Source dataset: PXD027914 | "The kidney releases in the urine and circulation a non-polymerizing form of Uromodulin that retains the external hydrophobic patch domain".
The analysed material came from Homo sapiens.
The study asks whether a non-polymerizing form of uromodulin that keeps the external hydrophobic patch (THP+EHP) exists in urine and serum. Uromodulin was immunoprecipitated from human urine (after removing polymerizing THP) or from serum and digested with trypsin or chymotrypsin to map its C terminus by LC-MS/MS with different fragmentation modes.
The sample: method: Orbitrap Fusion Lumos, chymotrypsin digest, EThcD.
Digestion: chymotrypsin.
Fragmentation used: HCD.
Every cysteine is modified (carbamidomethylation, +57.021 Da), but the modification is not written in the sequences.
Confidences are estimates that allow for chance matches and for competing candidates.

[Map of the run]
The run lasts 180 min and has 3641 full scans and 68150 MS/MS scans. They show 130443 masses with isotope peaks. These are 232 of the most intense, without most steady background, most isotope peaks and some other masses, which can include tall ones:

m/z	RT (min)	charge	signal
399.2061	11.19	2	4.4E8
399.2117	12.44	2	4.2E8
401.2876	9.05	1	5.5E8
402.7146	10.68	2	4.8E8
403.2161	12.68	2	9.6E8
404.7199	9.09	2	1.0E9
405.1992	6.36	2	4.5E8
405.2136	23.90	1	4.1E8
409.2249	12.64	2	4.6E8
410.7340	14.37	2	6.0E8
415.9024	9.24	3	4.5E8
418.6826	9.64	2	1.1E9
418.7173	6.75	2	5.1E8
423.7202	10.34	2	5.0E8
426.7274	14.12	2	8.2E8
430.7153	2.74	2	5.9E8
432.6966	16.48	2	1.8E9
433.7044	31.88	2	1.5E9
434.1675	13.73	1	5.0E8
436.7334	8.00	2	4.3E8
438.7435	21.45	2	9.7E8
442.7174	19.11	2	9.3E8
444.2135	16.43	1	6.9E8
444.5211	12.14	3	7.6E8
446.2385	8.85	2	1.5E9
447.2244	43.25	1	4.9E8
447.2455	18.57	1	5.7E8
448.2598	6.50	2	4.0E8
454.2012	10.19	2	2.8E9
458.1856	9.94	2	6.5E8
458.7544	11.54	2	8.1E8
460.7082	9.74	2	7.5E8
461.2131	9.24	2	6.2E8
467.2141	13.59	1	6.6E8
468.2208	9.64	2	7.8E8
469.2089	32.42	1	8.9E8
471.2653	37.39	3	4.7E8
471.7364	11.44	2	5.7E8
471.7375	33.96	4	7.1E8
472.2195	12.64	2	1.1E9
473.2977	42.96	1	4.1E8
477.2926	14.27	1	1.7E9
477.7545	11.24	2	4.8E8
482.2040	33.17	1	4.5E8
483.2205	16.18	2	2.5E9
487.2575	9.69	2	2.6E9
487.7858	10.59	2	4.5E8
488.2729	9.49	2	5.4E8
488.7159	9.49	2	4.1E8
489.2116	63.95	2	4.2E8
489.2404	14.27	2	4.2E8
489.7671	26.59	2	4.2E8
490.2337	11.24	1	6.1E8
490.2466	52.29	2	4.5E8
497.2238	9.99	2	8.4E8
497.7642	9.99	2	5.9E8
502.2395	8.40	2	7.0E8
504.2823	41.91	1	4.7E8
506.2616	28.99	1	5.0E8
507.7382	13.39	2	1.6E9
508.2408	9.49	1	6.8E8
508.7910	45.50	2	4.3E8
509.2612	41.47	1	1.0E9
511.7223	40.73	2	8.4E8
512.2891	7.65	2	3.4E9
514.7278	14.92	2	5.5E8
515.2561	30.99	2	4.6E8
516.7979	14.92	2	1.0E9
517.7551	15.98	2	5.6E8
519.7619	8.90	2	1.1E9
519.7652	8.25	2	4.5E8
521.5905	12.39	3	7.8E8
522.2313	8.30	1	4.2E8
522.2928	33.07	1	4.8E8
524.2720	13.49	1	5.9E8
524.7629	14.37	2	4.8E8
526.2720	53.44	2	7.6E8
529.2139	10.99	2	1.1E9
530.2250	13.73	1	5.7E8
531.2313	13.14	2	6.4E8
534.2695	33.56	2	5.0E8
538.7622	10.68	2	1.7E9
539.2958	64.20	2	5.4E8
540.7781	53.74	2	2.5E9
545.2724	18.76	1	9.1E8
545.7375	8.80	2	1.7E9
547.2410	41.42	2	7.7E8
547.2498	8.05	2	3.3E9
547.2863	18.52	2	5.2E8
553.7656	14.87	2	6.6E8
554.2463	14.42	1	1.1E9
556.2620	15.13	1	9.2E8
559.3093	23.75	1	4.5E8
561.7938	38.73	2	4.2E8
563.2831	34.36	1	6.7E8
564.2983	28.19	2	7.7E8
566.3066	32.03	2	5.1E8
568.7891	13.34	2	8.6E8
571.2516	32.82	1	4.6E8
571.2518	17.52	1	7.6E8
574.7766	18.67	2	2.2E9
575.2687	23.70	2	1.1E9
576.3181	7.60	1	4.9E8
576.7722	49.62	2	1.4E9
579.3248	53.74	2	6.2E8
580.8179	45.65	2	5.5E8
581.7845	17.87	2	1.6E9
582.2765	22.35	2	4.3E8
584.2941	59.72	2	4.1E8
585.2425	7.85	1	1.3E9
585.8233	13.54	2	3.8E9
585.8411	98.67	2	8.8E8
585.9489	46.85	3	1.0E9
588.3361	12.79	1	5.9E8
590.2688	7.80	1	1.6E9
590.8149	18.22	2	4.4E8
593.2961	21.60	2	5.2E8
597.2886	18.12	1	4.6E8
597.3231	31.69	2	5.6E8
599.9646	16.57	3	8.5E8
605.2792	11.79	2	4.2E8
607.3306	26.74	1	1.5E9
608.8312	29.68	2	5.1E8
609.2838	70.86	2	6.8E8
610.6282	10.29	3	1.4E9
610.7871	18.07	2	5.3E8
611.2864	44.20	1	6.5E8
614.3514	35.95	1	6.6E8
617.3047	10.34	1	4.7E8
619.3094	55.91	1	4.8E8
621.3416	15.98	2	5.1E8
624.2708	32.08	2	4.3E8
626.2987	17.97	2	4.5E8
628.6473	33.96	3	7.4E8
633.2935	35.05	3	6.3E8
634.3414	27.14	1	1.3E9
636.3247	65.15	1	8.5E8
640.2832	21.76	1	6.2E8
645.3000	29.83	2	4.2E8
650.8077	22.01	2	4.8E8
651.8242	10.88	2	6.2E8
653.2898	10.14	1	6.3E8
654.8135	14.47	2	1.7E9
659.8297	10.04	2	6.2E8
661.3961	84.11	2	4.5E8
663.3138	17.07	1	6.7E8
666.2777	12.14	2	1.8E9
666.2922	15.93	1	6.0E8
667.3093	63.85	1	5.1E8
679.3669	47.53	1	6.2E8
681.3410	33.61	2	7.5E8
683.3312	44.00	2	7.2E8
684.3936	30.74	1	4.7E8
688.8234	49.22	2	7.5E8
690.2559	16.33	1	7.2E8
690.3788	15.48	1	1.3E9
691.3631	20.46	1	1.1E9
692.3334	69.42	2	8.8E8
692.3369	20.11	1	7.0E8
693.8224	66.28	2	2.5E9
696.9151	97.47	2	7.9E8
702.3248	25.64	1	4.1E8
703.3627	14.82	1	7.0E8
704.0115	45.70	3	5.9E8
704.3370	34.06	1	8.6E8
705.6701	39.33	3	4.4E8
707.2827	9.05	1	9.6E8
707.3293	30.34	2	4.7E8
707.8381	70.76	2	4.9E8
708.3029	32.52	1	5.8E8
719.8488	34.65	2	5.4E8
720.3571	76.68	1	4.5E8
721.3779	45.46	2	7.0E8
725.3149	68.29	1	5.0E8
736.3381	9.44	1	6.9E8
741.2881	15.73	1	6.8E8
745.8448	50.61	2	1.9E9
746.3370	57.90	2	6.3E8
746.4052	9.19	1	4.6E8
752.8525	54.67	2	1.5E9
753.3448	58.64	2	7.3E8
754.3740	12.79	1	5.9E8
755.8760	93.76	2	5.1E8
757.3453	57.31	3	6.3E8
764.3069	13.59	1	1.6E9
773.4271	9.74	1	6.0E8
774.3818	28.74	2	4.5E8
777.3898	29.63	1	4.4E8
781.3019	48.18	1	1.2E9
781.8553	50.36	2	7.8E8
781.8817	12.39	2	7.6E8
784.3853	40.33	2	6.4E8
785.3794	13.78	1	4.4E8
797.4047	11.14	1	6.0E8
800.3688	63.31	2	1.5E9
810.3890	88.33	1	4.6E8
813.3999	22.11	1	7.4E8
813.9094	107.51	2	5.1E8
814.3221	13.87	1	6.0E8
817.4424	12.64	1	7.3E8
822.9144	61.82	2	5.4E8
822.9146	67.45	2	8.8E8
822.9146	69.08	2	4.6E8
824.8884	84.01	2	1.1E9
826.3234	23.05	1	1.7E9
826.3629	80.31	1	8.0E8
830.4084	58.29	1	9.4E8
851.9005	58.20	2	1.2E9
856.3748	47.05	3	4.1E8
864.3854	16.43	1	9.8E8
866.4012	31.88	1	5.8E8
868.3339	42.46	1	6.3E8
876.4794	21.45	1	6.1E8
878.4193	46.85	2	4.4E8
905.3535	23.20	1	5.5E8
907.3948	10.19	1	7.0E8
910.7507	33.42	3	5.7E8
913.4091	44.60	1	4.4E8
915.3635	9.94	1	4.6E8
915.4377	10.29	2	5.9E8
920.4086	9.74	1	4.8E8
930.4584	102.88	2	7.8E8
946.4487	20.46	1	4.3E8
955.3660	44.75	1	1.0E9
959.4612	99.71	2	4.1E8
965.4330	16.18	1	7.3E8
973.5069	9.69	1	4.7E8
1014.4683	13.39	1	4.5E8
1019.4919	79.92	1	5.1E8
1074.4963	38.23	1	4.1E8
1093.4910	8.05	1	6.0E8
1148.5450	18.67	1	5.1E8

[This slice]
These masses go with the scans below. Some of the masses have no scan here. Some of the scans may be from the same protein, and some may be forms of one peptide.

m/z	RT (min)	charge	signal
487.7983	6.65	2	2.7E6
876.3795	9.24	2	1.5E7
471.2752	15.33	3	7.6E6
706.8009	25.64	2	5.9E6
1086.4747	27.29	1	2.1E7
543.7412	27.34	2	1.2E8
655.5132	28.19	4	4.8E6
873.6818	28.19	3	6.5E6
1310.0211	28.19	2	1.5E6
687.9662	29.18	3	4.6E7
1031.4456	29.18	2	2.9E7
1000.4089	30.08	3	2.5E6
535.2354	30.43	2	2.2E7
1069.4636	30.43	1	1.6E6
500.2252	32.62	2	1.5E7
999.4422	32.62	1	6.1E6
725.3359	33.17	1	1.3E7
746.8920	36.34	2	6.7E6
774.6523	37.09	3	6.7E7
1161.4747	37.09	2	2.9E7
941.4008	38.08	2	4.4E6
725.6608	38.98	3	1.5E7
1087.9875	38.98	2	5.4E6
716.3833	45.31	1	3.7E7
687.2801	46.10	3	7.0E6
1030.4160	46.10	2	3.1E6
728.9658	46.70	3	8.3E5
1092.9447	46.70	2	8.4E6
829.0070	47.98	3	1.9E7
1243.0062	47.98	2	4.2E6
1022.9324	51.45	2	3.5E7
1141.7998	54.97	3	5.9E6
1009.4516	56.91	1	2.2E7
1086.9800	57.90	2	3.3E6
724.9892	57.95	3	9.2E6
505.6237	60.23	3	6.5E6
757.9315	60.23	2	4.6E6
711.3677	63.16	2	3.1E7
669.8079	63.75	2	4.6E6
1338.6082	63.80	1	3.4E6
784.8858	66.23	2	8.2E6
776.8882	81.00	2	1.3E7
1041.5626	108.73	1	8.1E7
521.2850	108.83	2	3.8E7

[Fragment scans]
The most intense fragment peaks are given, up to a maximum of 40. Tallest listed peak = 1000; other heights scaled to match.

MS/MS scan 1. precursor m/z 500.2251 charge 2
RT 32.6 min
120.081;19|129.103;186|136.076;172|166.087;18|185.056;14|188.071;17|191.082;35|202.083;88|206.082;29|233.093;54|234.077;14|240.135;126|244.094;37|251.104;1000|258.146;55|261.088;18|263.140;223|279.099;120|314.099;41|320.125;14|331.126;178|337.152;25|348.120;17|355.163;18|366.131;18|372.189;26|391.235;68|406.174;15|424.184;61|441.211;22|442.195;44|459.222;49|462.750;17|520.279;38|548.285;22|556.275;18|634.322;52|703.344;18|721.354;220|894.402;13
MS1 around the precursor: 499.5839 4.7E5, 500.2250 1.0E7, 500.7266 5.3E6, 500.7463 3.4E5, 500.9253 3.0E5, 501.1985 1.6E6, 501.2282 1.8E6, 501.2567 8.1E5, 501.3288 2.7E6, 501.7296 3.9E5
First choice: DYSNEKPF (0.99)
Marked peaks: y1 166.087; y2 263.140; y3 391.235; y4 520.279; y5 634.322; y6 721.354; b2 279.099; b3 366.131; y6-H2O 703.344; b2-H2O 261.088; b3-H2O 348.120; a2 251.104; int SN 202.083; int EK-H2O 240.135; int NE 244.094; int EK 258.146; int SNE 331.126; int NEK 372.189; int SNEK 459.222; imm F 120.081; imm Y 136.076

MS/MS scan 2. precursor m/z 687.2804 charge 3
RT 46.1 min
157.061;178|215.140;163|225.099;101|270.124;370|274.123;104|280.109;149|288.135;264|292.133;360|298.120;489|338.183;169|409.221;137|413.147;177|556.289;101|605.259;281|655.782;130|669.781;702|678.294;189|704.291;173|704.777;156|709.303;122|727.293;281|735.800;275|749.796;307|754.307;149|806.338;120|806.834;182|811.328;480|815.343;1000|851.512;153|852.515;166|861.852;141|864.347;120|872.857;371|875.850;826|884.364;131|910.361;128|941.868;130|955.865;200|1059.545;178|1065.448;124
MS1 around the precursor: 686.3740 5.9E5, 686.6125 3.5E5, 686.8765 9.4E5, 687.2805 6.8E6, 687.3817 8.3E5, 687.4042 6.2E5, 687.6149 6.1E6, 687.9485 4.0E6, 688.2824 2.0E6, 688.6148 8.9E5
First choice: EWDPDSQHCRDVNECL (0.90)
Marked peaks: y2 292.133; y8 1065.448; y11^2+ 709.303; y13^2+ 815.343; y14^2+ 872.857; y2-H2O 274.123; y13-H2O^2+ 806.338; y13-NH3^2+ 806.834; y14-NH3^2+ 864.347; b2-H2O 298.120; b3-H2O 413.147; b11-H2O^2+ 704.777; b12-H2O^2+ 754.307; b13-H2O^2+ 811.328; b14-H2O^2+ 875.850; b15-H2O^2+ 955.865; a2 288.135

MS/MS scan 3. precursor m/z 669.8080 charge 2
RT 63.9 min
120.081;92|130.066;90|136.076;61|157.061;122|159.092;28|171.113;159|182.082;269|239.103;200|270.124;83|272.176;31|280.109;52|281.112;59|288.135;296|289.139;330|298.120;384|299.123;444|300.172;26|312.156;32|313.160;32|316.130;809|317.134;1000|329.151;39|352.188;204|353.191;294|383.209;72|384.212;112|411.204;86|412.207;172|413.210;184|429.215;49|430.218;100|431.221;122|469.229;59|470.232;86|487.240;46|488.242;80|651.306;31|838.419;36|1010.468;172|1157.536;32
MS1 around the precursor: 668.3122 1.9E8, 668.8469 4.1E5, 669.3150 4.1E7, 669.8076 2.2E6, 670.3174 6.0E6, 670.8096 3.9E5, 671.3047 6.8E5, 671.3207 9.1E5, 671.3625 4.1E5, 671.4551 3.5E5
First choice: (pyro)-QIRAGNSQGDFY (0.90)
Marked peaks: y1 182.082; y2 329.151; b8 838.419; b10 1010.468; b11 1157.536; b8-NH3^2+ 411.204; imm F 120.081; imm Y 136.076

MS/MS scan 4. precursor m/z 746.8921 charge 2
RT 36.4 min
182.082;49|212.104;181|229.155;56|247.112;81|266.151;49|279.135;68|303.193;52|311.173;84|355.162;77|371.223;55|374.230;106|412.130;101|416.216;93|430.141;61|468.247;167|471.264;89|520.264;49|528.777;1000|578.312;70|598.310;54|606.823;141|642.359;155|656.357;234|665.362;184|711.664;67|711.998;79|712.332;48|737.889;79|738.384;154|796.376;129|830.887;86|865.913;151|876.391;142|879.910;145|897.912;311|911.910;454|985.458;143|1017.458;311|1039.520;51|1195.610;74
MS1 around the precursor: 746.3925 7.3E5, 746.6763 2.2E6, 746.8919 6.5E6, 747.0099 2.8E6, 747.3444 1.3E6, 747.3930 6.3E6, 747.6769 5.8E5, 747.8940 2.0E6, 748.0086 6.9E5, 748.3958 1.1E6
First choice: RISRVEAEDVGVY (0.99)
Marked peaks: y1 182.082; b6^2+ 371.223; b8^2+ 471.264; b9^2+ 528.777; b10^2+ 578.312; b11^2+ 606.823; b12^2+ 656.357; b9-NH3 1039.520; b9-NH3^2+ 520.264; b11-NH3 1195.610; b11-NH3^2+ 598.310; prec-H2O^2+ 737.889; prec-NH3^2+ 738.384

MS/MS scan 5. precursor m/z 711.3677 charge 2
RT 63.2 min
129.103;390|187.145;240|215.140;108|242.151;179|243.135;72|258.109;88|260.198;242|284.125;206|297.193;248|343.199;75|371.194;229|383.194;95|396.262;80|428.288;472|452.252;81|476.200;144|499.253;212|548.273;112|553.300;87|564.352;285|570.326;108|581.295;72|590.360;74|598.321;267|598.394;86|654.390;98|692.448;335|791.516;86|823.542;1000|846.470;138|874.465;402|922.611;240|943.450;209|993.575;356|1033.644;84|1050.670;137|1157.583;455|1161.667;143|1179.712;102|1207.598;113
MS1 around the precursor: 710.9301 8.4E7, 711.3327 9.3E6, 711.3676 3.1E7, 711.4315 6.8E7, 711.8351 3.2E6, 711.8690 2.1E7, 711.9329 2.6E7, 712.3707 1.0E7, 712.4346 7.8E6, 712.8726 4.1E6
First choice: TITSERSVPADVF (0.55)
Marked peaks: y5 548.273; y11 1207.598; b2 215.140; b8 874.465; b11 1157.583; a2 187.145; a8 846.470

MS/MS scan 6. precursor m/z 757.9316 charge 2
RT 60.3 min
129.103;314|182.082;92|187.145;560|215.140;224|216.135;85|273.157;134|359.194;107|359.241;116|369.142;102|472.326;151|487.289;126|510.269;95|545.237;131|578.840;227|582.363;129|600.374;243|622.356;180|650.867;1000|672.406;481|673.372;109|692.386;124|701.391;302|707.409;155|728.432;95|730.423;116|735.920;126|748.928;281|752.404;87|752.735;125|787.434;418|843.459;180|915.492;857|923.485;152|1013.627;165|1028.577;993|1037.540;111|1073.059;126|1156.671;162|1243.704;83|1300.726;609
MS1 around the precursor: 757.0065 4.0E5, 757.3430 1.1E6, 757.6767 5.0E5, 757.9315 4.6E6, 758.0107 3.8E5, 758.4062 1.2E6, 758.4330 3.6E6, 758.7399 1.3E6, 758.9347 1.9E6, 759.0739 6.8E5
First choice: TIGSKLQDAEIARL (0.99)
Marked peaks: y3 359.241; y4 472.326; y6 672.406; y7 787.434; y8 915.492; y9 1028.577; y10 1156.671; y10^2+ 578.840; y11 1243.704; y11^2+ 622.356; y12 1300.726; y12^2+ 650.867; y13^2+ 707.409; b2 215.140; b4 359.194; b5 487.289; b6 600.374; b7 728.432; b8 843.459; b13^2+ 692.386; b6-H2O 582.363; a2 187.145; prec-H2O^2+ 748.928; int SK 216.135; int GSK 273.157

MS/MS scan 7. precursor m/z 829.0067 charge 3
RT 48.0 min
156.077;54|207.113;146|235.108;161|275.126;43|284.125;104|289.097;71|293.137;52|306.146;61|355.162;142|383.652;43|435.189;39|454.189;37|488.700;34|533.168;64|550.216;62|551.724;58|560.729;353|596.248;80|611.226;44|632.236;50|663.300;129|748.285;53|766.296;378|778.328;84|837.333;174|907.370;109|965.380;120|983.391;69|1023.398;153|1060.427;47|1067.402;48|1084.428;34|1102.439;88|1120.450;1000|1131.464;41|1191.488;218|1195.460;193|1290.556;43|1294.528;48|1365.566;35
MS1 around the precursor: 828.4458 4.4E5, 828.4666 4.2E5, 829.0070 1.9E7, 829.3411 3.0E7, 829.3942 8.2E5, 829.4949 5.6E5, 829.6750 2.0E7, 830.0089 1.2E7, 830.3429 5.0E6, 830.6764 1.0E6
First choice: YAAEDIDECQVAPGEAPTCDHH (0.99)
Marked peaks: y1 156.077; y2 293.137; y6 766.296; y6^2+ 383.652; y7 837.333; y9 1023.398; y10 1120.450; y10^2+ 560.729; y11 1191.488; y11^2+ 596.248; y12 1290.556; b2 235.108; b3 306.146; b4 435.189; b5 550.216; b6 663.300; b7 778.328; b8 907.370; b9 1067.402; b10 1195.460; b11 1294.528; b12 1365.566; y2-H2O 275.126; y6-H2O 748.285; y10-H2O 1102.439; y10-H2O^2+ 551.724; a2 207.113; int PGE 284.125; int CQ 289.097; int APGE 355.162; int DECQ 533.168; int PTCDH 611.226

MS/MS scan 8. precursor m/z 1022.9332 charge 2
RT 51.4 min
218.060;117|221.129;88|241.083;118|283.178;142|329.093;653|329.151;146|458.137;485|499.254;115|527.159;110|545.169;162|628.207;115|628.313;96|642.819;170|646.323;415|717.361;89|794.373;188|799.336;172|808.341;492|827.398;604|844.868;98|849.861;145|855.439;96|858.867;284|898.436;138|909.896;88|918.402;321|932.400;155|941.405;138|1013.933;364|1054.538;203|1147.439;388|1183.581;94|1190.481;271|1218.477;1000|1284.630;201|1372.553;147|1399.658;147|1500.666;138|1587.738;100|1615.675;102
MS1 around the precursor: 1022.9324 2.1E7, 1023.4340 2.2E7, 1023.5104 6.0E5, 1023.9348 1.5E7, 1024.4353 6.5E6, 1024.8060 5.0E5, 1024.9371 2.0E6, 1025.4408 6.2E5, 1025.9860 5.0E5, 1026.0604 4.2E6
First choice: CGQ(-nh3)ESTDTERAPGKDTFY (0.75)
Marked peaks: y2 329.151; y7 827.398; y8 898.436; y9 1054.538; y10 1183.581; y11 1284.630; y11^2+ 642.819; y12 1399.658; y14 1587.738; y14^2+ 794.373; b2 218.060; b3 329.093; b4 458.137; b5 545.169; b10 1147.439; b11 1218.477; b13 1372.553; b15 1615.675; b15^2+ 808.341; b16^2+ 858.867; b17^2+ 932.400; b5-H2O 527.159; b6-H2O 628.207; b15-H2O^2+ 799.336; b16-H2O^2+ 849.861; a11 1190.481; prec-H2O^2+ 1013.933; int Q(-nh3)E 241.083; int PGK 283.178; int PGKDT 499.254; int PGKDTF 646.323

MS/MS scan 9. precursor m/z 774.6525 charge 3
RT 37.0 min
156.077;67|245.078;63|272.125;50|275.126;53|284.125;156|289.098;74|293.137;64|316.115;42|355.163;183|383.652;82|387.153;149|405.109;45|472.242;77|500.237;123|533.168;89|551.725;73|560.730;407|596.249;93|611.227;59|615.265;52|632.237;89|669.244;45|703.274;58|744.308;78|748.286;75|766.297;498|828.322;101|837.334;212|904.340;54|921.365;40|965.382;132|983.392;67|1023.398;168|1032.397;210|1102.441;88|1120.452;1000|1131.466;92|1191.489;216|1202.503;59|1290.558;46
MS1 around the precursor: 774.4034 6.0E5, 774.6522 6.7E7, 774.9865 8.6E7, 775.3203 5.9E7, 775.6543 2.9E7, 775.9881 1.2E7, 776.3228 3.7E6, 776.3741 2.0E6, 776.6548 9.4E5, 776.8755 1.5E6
Against scan 7, the neutral mass is about 163.06 Da lighter. Shared peaks include scan 7's y6^2+, y7, y9, y10, y10^2+, y11, y11^2+ and y12. Shifted by that mass: that scan's b4 to 272.125 (b3 here), b5 to 387.153 (b4 here), b6 to 500.237 (b5 here), b7 to 615.265 (b6 here), b8 to 744.308 (b7 here).
First choice: AAEDIDECQVAPGEAPTCDHH (0.99)
Marked peaks: y1 156.077; y2 293.137; y5 669.244; y6 766.297; y6^2+ 383.652; y7 837.334; y9 1023.398; y10 1120.452; y10^2+ 560.730; y11 1191.489; y11^2+ 596.249; y12 1290.558; b3 272.125; b4 387.153; b5 500.237; b6 615.265; b7 744.308; b8 904.340; b9 1032.397; b10 1131.466; b11 1202.503; y2-H2O 275.126; y6-H2O 748.286; y10-H2O 1102.441; y10-H2O^2+ 551.725; a5 472.242; int ED 245.078; int PGE 284.125; int CQ 289.098; int AED 316.115; int APGE 355.163; int DEC 405.109; int DECQ 533.168; int PTCDH 611.227

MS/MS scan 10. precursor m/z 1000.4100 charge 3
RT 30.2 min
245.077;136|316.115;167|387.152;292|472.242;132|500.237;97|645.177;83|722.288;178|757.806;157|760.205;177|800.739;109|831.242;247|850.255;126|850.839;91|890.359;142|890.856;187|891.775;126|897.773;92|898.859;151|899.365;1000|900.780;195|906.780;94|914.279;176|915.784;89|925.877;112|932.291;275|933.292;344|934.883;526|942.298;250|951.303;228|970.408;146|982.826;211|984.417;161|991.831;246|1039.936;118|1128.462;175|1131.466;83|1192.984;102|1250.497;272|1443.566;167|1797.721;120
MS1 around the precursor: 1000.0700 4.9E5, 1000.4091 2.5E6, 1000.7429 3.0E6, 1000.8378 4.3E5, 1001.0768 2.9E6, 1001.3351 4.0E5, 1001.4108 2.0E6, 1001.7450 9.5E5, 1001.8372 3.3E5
First choice: AAEDIDECQVAPGEAPTCDHHCH(ox)NHL (0.10) or AAEDIDECQVAPGEAPTCDHHCHNH(ox)L (0.10) or AAEDIDECQVAPGEAPTCDH(ox)HCHNHL (0.10) or AAEDIDECQVAPGEAPTCDHH(ox)CHNHL (0.10)
Marked peaks (best match): y7 970.408; y11 1443.566; y11^2+ 722.288; y12^2+ 757.806; y14^2+ 850.839; y15 1797.721; y15^2+ 899.365; y16^2+ 934.883; y17^2+ 984.417; y19^2+ 1128.462; y20^2+ 1192.984; y21^2+ 1250.497; b4 387.152; b5 500.237; b10 1131.466; y15-H2O^2+ 890.359; y15-NH3^2+ 890.856; y16-H2O^2+ 925.877; y18-NH3^2+ 1039.936; a5 472.242; int ED 245.077; int AED 316.115

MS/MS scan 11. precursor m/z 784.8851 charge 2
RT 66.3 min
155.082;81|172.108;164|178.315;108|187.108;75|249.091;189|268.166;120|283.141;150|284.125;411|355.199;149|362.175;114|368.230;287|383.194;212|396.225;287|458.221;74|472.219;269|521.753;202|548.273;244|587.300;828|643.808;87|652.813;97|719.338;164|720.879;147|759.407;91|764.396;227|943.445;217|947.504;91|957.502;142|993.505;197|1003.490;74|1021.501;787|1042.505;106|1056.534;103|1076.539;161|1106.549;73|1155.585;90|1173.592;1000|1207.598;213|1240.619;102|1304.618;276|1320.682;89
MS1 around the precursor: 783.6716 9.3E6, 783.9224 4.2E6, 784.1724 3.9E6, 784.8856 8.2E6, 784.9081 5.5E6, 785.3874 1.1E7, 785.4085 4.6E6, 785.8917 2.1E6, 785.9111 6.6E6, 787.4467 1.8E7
First choice: M(ox)TITSERSVPADVF (0.90)
Marked peaks: y5 548.273; y10 1106.549; y11 1207.598; y12 1320.682; b2 249.091; b3 362.175; b9 1021.501; b12 1304.618; b12^2+ 652.813; b9-CH4SO 957.502; b9-H2O 1003.490; b12-CH4SO 1240.619; b12-H2O^2+ 643.808; a9 993.505; int VPA 268.166; int PAD 284.125; int SVPA 355.199; int VPAD 383.194
Probably mixed in: GAPGLPPAGSPPDSHVL, 2+, precursor 784.91. Ions: b4 283.141; y3 368.230; b5 396.225; y7 764.396; y11 1076.539; y12 1173.592

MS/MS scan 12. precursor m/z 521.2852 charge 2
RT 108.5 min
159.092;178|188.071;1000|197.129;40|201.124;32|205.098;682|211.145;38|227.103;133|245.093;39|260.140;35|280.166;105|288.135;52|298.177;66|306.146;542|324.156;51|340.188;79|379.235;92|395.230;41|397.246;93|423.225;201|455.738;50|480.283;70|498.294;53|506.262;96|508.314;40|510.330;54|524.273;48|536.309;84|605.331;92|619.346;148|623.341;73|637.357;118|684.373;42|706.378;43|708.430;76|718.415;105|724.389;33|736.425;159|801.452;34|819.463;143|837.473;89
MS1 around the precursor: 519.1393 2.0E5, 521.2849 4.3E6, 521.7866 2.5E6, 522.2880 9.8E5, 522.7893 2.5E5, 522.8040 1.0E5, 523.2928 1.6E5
First choice: LPEPVTVTW (0.99)
Marked peaks: y1 205.098; y2 306.146; y4 506.262; y5 605.331; b2 211.145; b3 340.188; b5 536.309; b6 637.357; b7 736.425; b8 837.473; y2-H2O 288.135; y6-H2O 684.373; b6-H2O 619.346; b7-H2O 718.415; b8-H2O 819.463; a5 508.314; a7 708.430; int PV 197.129; int VT 201.124; int PE 227.103; int PVT-H2O 280.166; int PVT 298.177; int PEP 324.156; int PVTV 397.246; int PEPV 423.225; int PVTVT 498.294; int PEPVT 524.273; int PEPVTV 623.341; imm W 159.092

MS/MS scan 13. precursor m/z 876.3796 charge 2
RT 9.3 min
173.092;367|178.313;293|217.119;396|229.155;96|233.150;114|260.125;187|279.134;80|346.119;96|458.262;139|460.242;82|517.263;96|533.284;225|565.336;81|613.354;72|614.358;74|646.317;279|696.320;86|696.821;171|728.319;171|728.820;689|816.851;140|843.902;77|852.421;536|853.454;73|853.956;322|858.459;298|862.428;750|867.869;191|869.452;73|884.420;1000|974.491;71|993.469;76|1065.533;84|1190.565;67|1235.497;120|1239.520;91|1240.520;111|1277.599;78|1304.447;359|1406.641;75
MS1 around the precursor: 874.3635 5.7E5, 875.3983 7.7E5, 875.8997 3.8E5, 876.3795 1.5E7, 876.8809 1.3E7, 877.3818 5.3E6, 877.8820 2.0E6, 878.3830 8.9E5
First choice: CGQESTDTERAPGKDT (0.90)
Marked peaks: y5 517.263; y9 974.491; y11 1190.565; y12 1277.599; y13 1406.641; b3 346.119; b11 1235.497; b15^2+ 816.851; prec-NH3^2+ 867.869

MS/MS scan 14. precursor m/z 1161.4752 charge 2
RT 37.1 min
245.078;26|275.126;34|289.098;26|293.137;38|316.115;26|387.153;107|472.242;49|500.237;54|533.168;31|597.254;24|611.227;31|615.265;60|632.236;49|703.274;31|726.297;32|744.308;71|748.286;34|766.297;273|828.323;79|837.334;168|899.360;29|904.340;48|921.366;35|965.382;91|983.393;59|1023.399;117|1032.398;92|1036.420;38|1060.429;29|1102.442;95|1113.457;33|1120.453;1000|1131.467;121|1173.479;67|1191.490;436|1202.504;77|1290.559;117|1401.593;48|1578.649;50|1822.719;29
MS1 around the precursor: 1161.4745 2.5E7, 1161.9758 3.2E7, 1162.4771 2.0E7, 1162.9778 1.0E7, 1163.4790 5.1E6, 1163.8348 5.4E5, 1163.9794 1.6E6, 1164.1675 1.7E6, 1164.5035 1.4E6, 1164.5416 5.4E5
The same neutral mass as scan 9, in a different charge state and at about the same time. Shared peaks include that scan's b11, y2, y6, y7, y9, y10, y11 and y12.
First choice: AAEDIDECQVAPGEAPTCDHH (0.99)
Marked peaks: y2 293.137; y6 766.297; y7 837.334; y9 1023.399; y10 1120.453; y11 1191.490; y12 1290.559; y14 1578.649; y16 1822.719; b4 387.153; b5 500.237; b6 615.265; b7 744.308; b8 904.340; b9 1032.398; b10 1131.467; b11 1202.504; y2-H2O 275.126; y6-H2O 748.286; y10-H2O 1102.442; y11-H2O 1173.479; y13-NH3 1401.593; b6-H2O 597.254; b7-H2O 726.297; b10-H2O 1113.457; a5 472.242; int ED 245.078; int CQ 289.098; int AED 316.115; int DECQ 533.168; int PTCDH 611.227

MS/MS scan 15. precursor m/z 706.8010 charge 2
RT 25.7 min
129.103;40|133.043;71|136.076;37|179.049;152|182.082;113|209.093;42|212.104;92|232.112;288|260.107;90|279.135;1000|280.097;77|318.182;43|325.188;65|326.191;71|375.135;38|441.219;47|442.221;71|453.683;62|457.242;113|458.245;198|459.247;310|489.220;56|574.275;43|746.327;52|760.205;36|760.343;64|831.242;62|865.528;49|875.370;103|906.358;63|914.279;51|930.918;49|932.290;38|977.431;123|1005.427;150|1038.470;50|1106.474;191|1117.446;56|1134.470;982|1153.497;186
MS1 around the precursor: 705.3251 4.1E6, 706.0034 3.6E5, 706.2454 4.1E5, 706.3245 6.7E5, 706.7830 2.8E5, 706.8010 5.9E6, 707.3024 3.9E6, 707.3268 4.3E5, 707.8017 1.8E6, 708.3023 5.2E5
First choice: CVDTNRCVEPY (0.99)
Marked peaks: y1 182.082; y2 279.135; y8 1038.470; y9 1153.497; b2 260.107; b3 375.135; b6 746.327; b7 906.358; b7^2+ 453.683; b8 1005.427; b9 1134.470; b9-NH3 1117.446; a1 133.043; a2 232.112; a8 977.431; a9 1106.474; imm Y 136.076

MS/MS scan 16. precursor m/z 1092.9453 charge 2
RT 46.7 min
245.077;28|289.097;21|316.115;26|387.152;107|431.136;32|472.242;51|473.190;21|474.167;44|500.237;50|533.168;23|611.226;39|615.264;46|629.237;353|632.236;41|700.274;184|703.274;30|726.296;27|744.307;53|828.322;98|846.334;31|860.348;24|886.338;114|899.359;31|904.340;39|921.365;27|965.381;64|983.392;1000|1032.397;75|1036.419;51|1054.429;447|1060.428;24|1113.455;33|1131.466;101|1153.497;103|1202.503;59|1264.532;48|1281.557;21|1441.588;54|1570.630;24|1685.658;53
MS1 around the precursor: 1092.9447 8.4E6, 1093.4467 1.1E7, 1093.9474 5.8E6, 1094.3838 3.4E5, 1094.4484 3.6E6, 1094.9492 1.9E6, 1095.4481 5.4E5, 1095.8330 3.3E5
Relative to scan 9, the neutral mass is about 137.06 Da lighter. Recurring here: scan 9's b4, b5, b6, b7, b8, b9, b10 and b11. Shifted by that mass: scan 9's y6 to 629.237 (y5 here), y7 to 700.274 (y6 here), y9 to 886.338 (y8 here), y10 to 983.392 (y9 here), y11 to 1054.429 (y10 here).
First choice: AAEDIDECQVAPGEAPTCDH (0.99)
Marked peaks: y3 431.136; y5 629.237; y6 700.274; y8 886.338; y9 983.392; y10 1054.429; y11 1153.497; y12 1281.557; y13 1441.588; y14 1570.630; y15 1685.658; b4 387.152; b5 500.237; b6 615.264; b7 744.307; b8 904.340; b9 1032.397; b10 1131.466; b11 1202.503; y5-H2O 611.226; y9-H2O 965.381; y10-H2O 1036.419; y12-NH3 1264.532; b7-H2O 726.296; b10-H2O 1113.455; a5 472.242; int ED 245.077; int CQ 289.097; int AED 316.115; int EDID 473.190; int PTCD 474.167; int DECQ 533.168

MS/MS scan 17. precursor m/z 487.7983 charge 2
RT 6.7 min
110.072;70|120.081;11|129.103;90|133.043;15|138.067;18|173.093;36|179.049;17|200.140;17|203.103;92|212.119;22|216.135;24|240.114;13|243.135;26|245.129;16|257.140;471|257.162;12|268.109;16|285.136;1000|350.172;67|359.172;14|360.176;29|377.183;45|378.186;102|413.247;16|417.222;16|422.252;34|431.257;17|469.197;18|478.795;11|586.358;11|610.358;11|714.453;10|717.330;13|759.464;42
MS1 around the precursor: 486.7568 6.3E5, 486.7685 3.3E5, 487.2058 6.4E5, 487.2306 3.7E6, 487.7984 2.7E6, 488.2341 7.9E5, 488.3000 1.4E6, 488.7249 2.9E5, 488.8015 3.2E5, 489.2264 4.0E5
First choice: SKKELKEL (0.75)
Marked peaks: y6 759.464; b2 216.135; b5 586.358; b6 714.453; b7^2+ 422.252; y2-H2O 243.135; b7-H2O^2+ 413.247; prec-H2O^2+ 478.795

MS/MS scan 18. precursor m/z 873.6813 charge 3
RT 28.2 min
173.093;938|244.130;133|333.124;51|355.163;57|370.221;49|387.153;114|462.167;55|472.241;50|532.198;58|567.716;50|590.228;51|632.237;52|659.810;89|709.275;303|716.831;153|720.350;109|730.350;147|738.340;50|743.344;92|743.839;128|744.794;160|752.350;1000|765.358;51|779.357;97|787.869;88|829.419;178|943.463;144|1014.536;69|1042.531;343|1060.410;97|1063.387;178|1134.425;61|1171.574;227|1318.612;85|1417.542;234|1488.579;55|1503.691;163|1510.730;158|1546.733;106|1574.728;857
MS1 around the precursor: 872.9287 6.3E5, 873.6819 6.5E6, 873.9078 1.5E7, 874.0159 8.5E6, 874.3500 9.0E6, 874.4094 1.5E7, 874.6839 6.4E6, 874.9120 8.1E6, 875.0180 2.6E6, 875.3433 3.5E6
Compared with scan 14, the neutral mass is about 297.09 Da heavier. Recurring here: that scan's b4. Shifted by that mass: that scan's y2 to 590.228 (y4 here), y6 to 1063.387 (y8 here), y7 to 1134.425 (y9 here), y10 to 1417.542 (y12 here), y11 to 1488.579 (y13 here).
First choice: AAEDIDECQVAPGEAPTCDHHCH (0.90)
Marked peaks: y4 590.228; y8 1063.387; y8^2+ 532.198; y9 1134.425; y9^2+ 567.716; y10^2+ 632.237; y12 1417.542; y12^2+ 709.275; y13 1488.579; y13^2+ 744.794; y18^2+ 1060.410; b4 387.153; a3 244.130; int APGE 355.163

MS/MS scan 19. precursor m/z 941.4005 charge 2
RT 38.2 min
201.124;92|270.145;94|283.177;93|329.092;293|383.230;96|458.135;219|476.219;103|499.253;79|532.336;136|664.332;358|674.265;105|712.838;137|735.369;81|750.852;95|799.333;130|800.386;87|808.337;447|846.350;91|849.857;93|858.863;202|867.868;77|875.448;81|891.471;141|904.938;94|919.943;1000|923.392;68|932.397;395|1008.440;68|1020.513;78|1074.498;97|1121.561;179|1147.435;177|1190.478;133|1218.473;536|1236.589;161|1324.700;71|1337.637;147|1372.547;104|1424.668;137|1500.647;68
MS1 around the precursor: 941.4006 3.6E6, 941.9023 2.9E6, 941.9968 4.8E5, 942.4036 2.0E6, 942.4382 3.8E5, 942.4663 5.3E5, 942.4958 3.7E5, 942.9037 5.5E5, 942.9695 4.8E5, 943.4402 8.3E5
First choice: CGQ(-nh3)ESTDTERAPGKDTF (0.75)
Marked peaks: y6 664.332; y7 735.369; y8 891.471; y9 1020.513; y10 1121.561; y11 1236.589; y12 1337.637; y13 1424.668; y13^2+ 712.838; b3 329.092; b4 458.135; b10 1147.435; b11 1218.473; b13 1372.547; b14 1500.647; b15^2+ 808.337; b16^2+ 858.863; b15-H2O^2+ 799.333; b16-H2O^2+ 849.857; a11 1190.478; prec-H2O^2+ 932.397; int PGK 283.177; int PGKDT 499.253

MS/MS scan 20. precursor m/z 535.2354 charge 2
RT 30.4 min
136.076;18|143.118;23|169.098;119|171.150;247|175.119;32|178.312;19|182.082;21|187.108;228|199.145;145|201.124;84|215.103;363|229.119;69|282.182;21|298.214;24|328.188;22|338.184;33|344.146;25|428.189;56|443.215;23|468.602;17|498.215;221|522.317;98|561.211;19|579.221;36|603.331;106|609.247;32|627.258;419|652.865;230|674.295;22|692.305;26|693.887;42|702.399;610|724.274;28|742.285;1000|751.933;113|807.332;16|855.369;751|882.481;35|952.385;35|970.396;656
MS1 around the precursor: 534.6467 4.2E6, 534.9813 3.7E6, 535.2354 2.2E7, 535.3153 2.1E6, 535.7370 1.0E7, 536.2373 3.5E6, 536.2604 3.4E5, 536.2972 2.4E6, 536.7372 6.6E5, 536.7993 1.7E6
First choice: VDIDECRY (0.99)
Marked peaks: y1 182.082; y2 338.184; y3 498.215; y4 627.258; y5 742.285; y6 855.369; y6^2+ 428.189; y7 970.396; b2 215.103; b3 328.188; b4 443.215; y4-H2O 609.247; y5-H2O 724.274; y7-H2O 952.385; a2 187.108; int DI-CO 201.124; int DI 229.119; int DID 344.146; int DECR 561.211; imm Y 136.076

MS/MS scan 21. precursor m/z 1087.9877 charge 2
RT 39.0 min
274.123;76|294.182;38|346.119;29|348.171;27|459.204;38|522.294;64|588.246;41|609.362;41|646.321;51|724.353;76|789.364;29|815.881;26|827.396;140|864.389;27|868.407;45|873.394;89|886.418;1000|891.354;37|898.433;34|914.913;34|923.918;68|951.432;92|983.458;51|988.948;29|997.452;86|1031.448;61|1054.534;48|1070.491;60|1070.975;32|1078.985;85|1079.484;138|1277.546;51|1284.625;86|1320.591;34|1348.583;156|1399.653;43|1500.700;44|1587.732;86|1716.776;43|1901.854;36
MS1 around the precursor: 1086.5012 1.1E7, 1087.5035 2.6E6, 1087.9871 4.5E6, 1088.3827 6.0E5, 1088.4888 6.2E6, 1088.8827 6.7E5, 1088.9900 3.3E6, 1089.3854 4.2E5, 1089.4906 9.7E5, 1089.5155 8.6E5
First choice: LCGQESTDTERAPGKDTFY (0.99)
Marked peaks: y7 827.396; y8 898.433; y9 1054.534; y11 1284.625; y12 1399.653; y13 1500.700; y14 1587.732; y15 1716.776; y17 1901.854; y17^2+ 951.432; y18^2+ 1031.448; b2 274.123; b4 459.204; b5 588.246; b8 891.354; b11 1277.546; b12 1348.583; b15^2+ 815.881; b16^2+ 873.394; b17^2+ 923.918; b18^2+ 997.452; b16-H2O^2+ 864.389; b17-H2O^2+ 914.913; b18-NH3^2+ 988.948; a12 1320.591; prec-H2O^2+ 1078.985; prec-NH3^2+ 1079.484; int CGQ 346.119; int PGKDTF 646.321

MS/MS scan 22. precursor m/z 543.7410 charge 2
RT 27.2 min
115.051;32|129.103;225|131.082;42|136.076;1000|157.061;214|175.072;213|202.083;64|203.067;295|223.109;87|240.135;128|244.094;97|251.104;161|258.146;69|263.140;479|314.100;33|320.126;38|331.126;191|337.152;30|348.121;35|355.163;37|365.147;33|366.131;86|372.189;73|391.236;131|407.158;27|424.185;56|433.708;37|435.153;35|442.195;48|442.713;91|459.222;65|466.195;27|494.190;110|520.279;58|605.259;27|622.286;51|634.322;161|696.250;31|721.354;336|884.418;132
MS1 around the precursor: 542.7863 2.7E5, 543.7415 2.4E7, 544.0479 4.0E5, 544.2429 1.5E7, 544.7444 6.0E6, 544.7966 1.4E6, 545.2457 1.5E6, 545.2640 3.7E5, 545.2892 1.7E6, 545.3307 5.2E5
Relative to scan 1, this peptide measures about 87.03 Da heavier. The peaks in common include scan 1's y2, y3, y4, y5 and y6. Moved by the same mass: scan 1's b2 to 366.131 (b3 here).
First choice: SDYSNEKPF (0.99)
Marked peaks: y2 263.140; y3 391.236; y4 520.279; y5 634.322; y6 721.354; y7 884.418; y7^2+ 442.713; b2 203.067; b3 366.131; b6 696.250; y7-H2O^2+ 433.708; b3-H2O 348.121; b4-H2O 435.153; a2 175.072; int SN 202.083; int YS-CO 223.109; int EK-H2O 240.135; int NE 244.094; int YS 251.104; int EK 258.146; int SNE 331.126; int YSN 365.147; int NEK 372.189; int SNEK 459.222; int YSNE 494.190; imm Y 136.076

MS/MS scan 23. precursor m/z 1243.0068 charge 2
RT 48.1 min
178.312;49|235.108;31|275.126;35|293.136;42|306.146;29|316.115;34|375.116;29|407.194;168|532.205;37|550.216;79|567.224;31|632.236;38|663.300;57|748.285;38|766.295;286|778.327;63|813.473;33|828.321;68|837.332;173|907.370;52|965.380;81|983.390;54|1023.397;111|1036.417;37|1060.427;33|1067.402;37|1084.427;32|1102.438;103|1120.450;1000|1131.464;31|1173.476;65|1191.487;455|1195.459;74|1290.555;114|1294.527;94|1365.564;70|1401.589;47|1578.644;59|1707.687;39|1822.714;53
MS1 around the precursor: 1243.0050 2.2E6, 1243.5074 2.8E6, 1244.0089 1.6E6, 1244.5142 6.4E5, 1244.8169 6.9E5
Same neutral mass as scan 7, in a different charge state and at about the same time. Shared peaks include that scan's b12, y2, y6, y7, y9, y10, y11 and y12.
First choice: YAAEDIDECQVAPGEAPTCDHH (0.99)
Marked peaks: y2 293.136; y6 766.295; y7 837.332; y9 1023.397; y10 1120.450; y11 1191.487; y12 1290.555; y14 1578.644; y15 1707.687; y16 1822.714; b2 235.108; b3 306.146; b5 550.216; b6 663.300; b7 778.327; b8 907.370; b9 1067.402; b10 1195.459; b11 1294.527; b12 1365.564; y2-H2O 275.126; y6-H2O 748.285; y10-H2O 1102.438; y11-H2O 1173.476; y13-NH3 1401.589; b5-H2O 532.205; int AED 316.115

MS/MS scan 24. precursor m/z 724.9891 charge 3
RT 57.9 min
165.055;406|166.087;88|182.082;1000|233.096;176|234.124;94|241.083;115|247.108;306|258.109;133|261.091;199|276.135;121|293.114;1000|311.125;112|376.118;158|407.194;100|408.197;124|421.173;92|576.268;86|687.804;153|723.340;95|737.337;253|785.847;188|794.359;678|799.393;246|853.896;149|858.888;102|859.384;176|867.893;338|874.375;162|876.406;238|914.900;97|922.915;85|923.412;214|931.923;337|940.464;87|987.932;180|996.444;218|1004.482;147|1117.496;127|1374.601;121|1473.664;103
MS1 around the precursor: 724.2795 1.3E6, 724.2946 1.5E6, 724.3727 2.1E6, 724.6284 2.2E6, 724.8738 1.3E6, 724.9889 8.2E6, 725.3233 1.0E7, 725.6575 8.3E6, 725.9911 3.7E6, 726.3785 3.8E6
First choice: MEDLDRNKDQEVNFQEY (0.99)
Marked peaks: y1 182.082; y2 311.125; b2 261.091; b3 376.118; b7 874.375; b9 1117.496; b11 1374.601; b11^2+ 687.804; b12 1473.664; b12^2+ 737.337; b13^2+ 794.359; b14^2+ 867.893; b15^2+ 931.923; b16^2+ 996.444; y2-H2O 293.114; y3-H2O 421.173; b13-NH3^2+ 785.847; b14-H2O^2+ 858.888; b14-NH3^2+ 859.384; b15-H2O^2+ 922.915; b15-NH3^2+ 923.412; b16-NH3^2+ 987.932; a2 233.096; int QE 258.109; int FQ 276.135

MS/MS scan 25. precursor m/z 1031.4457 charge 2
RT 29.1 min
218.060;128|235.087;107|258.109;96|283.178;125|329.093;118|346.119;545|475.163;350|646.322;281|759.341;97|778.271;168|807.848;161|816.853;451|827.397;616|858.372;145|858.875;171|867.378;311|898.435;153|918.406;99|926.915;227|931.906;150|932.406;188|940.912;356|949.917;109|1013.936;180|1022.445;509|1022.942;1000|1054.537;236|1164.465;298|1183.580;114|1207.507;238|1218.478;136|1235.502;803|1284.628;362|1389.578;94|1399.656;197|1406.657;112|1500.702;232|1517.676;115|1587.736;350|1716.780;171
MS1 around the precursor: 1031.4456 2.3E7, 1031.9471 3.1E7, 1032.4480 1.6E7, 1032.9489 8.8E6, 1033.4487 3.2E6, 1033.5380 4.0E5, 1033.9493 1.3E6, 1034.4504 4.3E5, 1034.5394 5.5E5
Relative to scan 21, the neutral mass is about 113.08 Da lighter. The peaks in common include that scan's y7, y8, y9, y11, y12, y13, y14 and y15. Moved by the same mass: scan 21's b4 to 346.119 (b3 here), b5 to 475.163 (b4 here), b8 to 778.271 (b7 here), b11 to 1164.465 (b10 here), b12 to 1235.502 (b11 here).
First choice: CGQESTDTERAPGKDTFY (0.99)
Marked peaks: y7 827.397; y8 898.435; y9 1054.537; y10 1183.580; y11 1284.628; y12 1399.656; y13 1500.702; y14 1587.736; y15 1716.780; b2 218.060; b3 346.119; b4 475.163; b7 778.271; b10 1164.465; b11 1235.502; b13 1389.578; b14 1517.676; b14^2+ 759.341; b15^2+ 816.853; b16^2+ 867.378; b17^2+ 940.912; b3-NH3 329.093; b11-NH3 1218.478; b15-H2O^2+ 807.848; b16-H2O^2+ 858.372; b17-H2O^2+ 931.906; b17-NH3^2+ 932.406; a11 1207.507; prec-H2O^2+ 1022.445; prec-NH3^2+ 1022.942; int QE 258.109; int PGK 283.178; int PGKDTF 646.322; b16-H2O^2+ 13C 858.875

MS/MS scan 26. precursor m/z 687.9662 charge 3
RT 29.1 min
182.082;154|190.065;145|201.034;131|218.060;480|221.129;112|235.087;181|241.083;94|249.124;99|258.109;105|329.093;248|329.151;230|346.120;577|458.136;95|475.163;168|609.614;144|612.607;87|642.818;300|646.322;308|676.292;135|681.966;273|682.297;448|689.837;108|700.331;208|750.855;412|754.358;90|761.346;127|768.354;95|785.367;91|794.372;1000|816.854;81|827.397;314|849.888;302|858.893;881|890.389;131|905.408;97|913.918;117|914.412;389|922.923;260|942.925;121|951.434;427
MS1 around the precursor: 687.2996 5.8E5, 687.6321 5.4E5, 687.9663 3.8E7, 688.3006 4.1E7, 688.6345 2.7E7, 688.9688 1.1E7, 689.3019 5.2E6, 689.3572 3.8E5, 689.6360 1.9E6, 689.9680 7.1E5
Same neutral mass as scan 25, in a different charge state and at about the same time. The peaks in common include that scan's b2, b3, b4, b15^2+ and y7.
First choice: CGQESTDTERAPGKDTFY (0.99)
Marked peaks: y1 182.082; y2 329.151; y7 827.397; y11^2+ 642.818; y12^2+ 700.331; y13^2+ 750.855; y14^2+ 794.372; y15^2+ 858.893; y16^2+ 922.923; y17^2+ 951.434; b2 218.060; b3 346.120; b4 475.163; b15^2+ 816.854; y14-H2O^2+ 785.367; y15-H2O^2+ 849.888; y16-H2O^2+ 913.918; y16-NH3^2+ 914.412; y17-NH3^2+ 942.925; b3-NH3 329.093; b4-NH3 458.136; a2 190.065; prec-H2O^3+ 681.966; prec-NH3^3+ 682.297; int TF-CO 221.129; int TF 249.124; int QE 258.109; int PGKDTF 646.322

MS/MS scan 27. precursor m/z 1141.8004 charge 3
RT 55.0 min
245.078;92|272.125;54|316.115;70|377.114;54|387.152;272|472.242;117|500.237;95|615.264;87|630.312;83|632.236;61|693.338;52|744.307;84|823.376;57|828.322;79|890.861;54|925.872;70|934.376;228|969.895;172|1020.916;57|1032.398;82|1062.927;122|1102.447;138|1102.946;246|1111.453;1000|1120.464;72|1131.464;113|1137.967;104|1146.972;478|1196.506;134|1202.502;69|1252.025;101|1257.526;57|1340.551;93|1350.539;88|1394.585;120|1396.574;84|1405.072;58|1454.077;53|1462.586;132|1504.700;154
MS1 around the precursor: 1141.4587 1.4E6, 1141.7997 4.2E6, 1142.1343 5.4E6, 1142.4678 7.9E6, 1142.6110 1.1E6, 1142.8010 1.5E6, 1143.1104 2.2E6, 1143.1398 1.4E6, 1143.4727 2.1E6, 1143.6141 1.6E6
First choice: AAEDIDECQVAPGEAPTCDHHCHNH(ox)LGGFY (0.30) or AAEDIDECQVAPGEAPTCDHHCH(ox)NHLGGFY (0.30)
Marked peaks (best match): y7 823.376; y9 1120.464; y10 1257.526; y11 1394.585; y15^2+ 934.376; y16^2+ 969.895; y18^2+ 1062.927; y19^2+ 1111.453; y20^2+ 1146.972; y21^2+ 1196.506; y23^2+ 1340.551; y24^2+ 1405.072; y25^2+ 1462.586; b3 272.125; b4 387.152; b5 500.237; b6 615.264; b7 744.307; b9 1032.398; b10 1131.464; b11 1202.502; y19-H2O^2+ 1102.447; y19-NH3^2+ 1102.946; y20-H2O^2+ 1137.967; y22-NH3^2+ 1252.025; y25-NH3^2+ 1454.077; a5 472.242; int ED 245.078; int AED 316.115; int TCD 377.114

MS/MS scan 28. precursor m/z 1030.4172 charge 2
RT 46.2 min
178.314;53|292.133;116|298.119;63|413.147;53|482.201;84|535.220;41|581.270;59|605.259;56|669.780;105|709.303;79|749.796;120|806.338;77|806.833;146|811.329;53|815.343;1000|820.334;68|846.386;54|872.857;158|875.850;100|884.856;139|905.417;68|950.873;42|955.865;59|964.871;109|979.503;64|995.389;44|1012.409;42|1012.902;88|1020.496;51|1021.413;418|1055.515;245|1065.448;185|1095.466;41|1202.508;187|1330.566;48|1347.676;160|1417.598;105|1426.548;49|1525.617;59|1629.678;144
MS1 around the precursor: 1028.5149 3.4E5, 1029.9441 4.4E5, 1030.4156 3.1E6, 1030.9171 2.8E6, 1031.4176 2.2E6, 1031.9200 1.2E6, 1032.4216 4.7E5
Same neutral mass as scan 2, at another charge and at about the same time. Recurring here: that scan's y2, y8, y11^2+, y13^2+ and y14^2+.
First choice: EWDPDSQHCRDVNECL (0.99)
Marked peaks: y2 292.133; y4 535.220; y7 905.417; y8 1065.448; y9 1202.508; y10 1330.566; y11 1417.598; y11^2+ 709.303; y13 1629.678; y13^2+ 815.343; y14^2+ 872.857; b8 995.389; b11 1426.548; b12 1525.617; b13^2+ 820.334; b14^2+ 884.856; b15^2+ 964.871; y13-H2O^2+ 806.338; y13-NH3^2+ 806.833; b2-H2O 298.119; b3-H2O 413.147; b13-H2O^2+ 811.329; b14-H2O^2+ 875.850; b15-H2O^2+ 955.865; prec-H2O^2+ 1021.413

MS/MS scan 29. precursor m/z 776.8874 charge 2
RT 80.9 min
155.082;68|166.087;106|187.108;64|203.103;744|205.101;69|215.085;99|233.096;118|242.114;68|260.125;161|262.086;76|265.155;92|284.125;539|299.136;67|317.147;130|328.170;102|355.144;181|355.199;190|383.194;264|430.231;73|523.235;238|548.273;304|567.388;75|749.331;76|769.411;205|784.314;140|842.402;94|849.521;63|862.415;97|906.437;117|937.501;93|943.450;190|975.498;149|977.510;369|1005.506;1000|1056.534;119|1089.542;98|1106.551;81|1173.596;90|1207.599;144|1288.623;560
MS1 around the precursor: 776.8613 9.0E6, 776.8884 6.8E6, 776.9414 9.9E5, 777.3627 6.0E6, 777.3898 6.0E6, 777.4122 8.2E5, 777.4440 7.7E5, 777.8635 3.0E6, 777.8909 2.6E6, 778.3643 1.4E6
Against scan 11, the neutral mass is about 16.00 Da lighter. Shared peaks include that scan's y5, y10 and y11. Shifted by that mass: that scan's b2 to 233.096, b9 to 1005.506, b12 to 1288.623.
First choice: MTITSERSVPADVF (0.95)
Marked peaks: y1 166.087; y2 265.155; y5 548.273; y10 1106.551; y11 1207.599; b2 233.096; b8 906.437; b9 1005.506; b11 1173.596; b12 1288.623; b2-H2O 215.085; b3-H2O 328.170; a2 205.101; a9 977.510; int PAD 284.125; int SVPA 355.199; int VPAD 383.194

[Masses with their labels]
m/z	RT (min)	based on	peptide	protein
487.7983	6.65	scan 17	SKKELKEL (uncertain)	S100A6 (or a close relative), if the peptide is right
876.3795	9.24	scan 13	CGQESTDTERAPGKDT	MASP2
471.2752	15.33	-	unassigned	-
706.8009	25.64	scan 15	CVDTNRCVEPY	EFEMP2
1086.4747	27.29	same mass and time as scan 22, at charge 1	SDYSNEKPF	MASP2
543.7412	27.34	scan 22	SDYSNEKPF	MASP2
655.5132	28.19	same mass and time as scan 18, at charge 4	AAEDIDECQVAPGEAPTCDHHCH	MASP2
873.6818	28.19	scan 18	AAEDIDECQVAPGEAPTCDHHCH	MASP2
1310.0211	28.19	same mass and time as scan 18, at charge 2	AAEDIDECQVAPGEAPTCDHHCH	MASP2
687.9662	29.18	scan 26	CGQESTDTERAPGKDTFY	MASP2
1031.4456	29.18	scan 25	CGQESTDTERAPGKDTFY	MASP2
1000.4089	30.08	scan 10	AAEDIDECQVAPGEAPTCDHHCH(ox)NHL (only a guess)	MASP2, if the peptide is right
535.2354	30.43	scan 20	VDIDECRY	EFEMP2
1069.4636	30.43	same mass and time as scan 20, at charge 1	VDIDECRY	EFEMP2
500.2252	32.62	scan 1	DYSNEKPF	MASP2
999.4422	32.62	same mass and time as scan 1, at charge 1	DYSNEKPF	MASP2
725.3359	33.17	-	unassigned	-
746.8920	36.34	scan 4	RISRVEAEDVGVY	-
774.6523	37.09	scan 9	AAEDIDECQVAPGEAPTCDHH	MASP2
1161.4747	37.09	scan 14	AAEDIDECQVAPGEAPTCDHH	MASP2
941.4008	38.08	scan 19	CGQ(-nh3)ESTDTERAPGKDTF (uncertain)	MASP2, if the peptide is right
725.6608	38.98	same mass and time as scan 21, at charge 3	LCGQESTDTERAPGKDTFY	MASP2
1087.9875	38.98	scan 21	LCGQESTDTERAPGKDTFY	MASP2
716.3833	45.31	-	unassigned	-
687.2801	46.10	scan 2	EWDPDSQHCRDVNECL	EFEMP2
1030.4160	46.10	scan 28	EWDPDSQHCRDVNECL	EFEMP2
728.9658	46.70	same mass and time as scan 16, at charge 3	AAEDIDECQVAPGEAPTCDH	MASP2
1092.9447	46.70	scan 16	AAEDIDECQVAPGEAPTCDH	MASP2
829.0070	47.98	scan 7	YAAEDIDECQVAPGEAPTCDHH	MASP2
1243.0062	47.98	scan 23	YAAEDIDECQVAPGEAPTCDHH	MASP2
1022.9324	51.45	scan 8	CGQ(-nh3)ESTDTERAPGKDTFY (uncertain)	MASP2, if the peptide is right
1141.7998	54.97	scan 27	AAEDIDECQVAPGEAPTCDHHCHNH(ox)LGGFY (only a guess)	MASP2, if the peptide is right
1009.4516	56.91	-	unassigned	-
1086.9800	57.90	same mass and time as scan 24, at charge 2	MEDLDRNKDQEVNFQEY	S100A6
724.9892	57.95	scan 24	MEDLDRNKDQEVNFQEY	S100A6
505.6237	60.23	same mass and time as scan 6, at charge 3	TIGSKLQDAEIARL	S100A6
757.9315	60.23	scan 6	TIGSKLQDAEIARL	S100A6
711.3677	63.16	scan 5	TITSERSVPADVF (uncertain)	EFEMP2, if the peptide is right
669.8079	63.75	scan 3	(pyro)-QIRAGNSQGDFY	EFEMP2
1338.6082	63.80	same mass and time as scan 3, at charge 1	(pyro)-QIRAGNSQGDFY	EFEMP2
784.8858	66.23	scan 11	M(ox)TITSERSVPADVF	EFEMP2
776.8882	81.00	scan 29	MTITSERSVPADVF	EFEMP2
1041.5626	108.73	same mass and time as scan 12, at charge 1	LPEPVTVTW	-
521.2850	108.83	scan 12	LPEPVTVTW	-

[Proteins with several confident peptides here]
- Scans 1, 7, 9, 13, 14, 16, 18, 21, 22, 23, 25 and 26: 9 peptides of Mannan-binding lectin serine protease 2 (MASP2, O00187). These scans cover residues 89-107, 119-127 and 134-157 of its 686 residues. Scans 8, 10, 19 and 27 may belong here too.
- Scans 2, 3, 11, 15, 20, 28 and 29: 5 peptides of EGF-containing fibulin-like extracellular matrix protein 2 (EFEMP2, O95967). These scans cover residues 44-59, 163-170, 309-319, 348-361 and 377-388 of its 443 residues. Scan 5 may belong here too.
- Scans 6 and 24: 2 peptides of Protein S100-A6 (S100A6, P06703). These scans cover residues 43-73 of its 90 residues. Scan 17 may belong here too.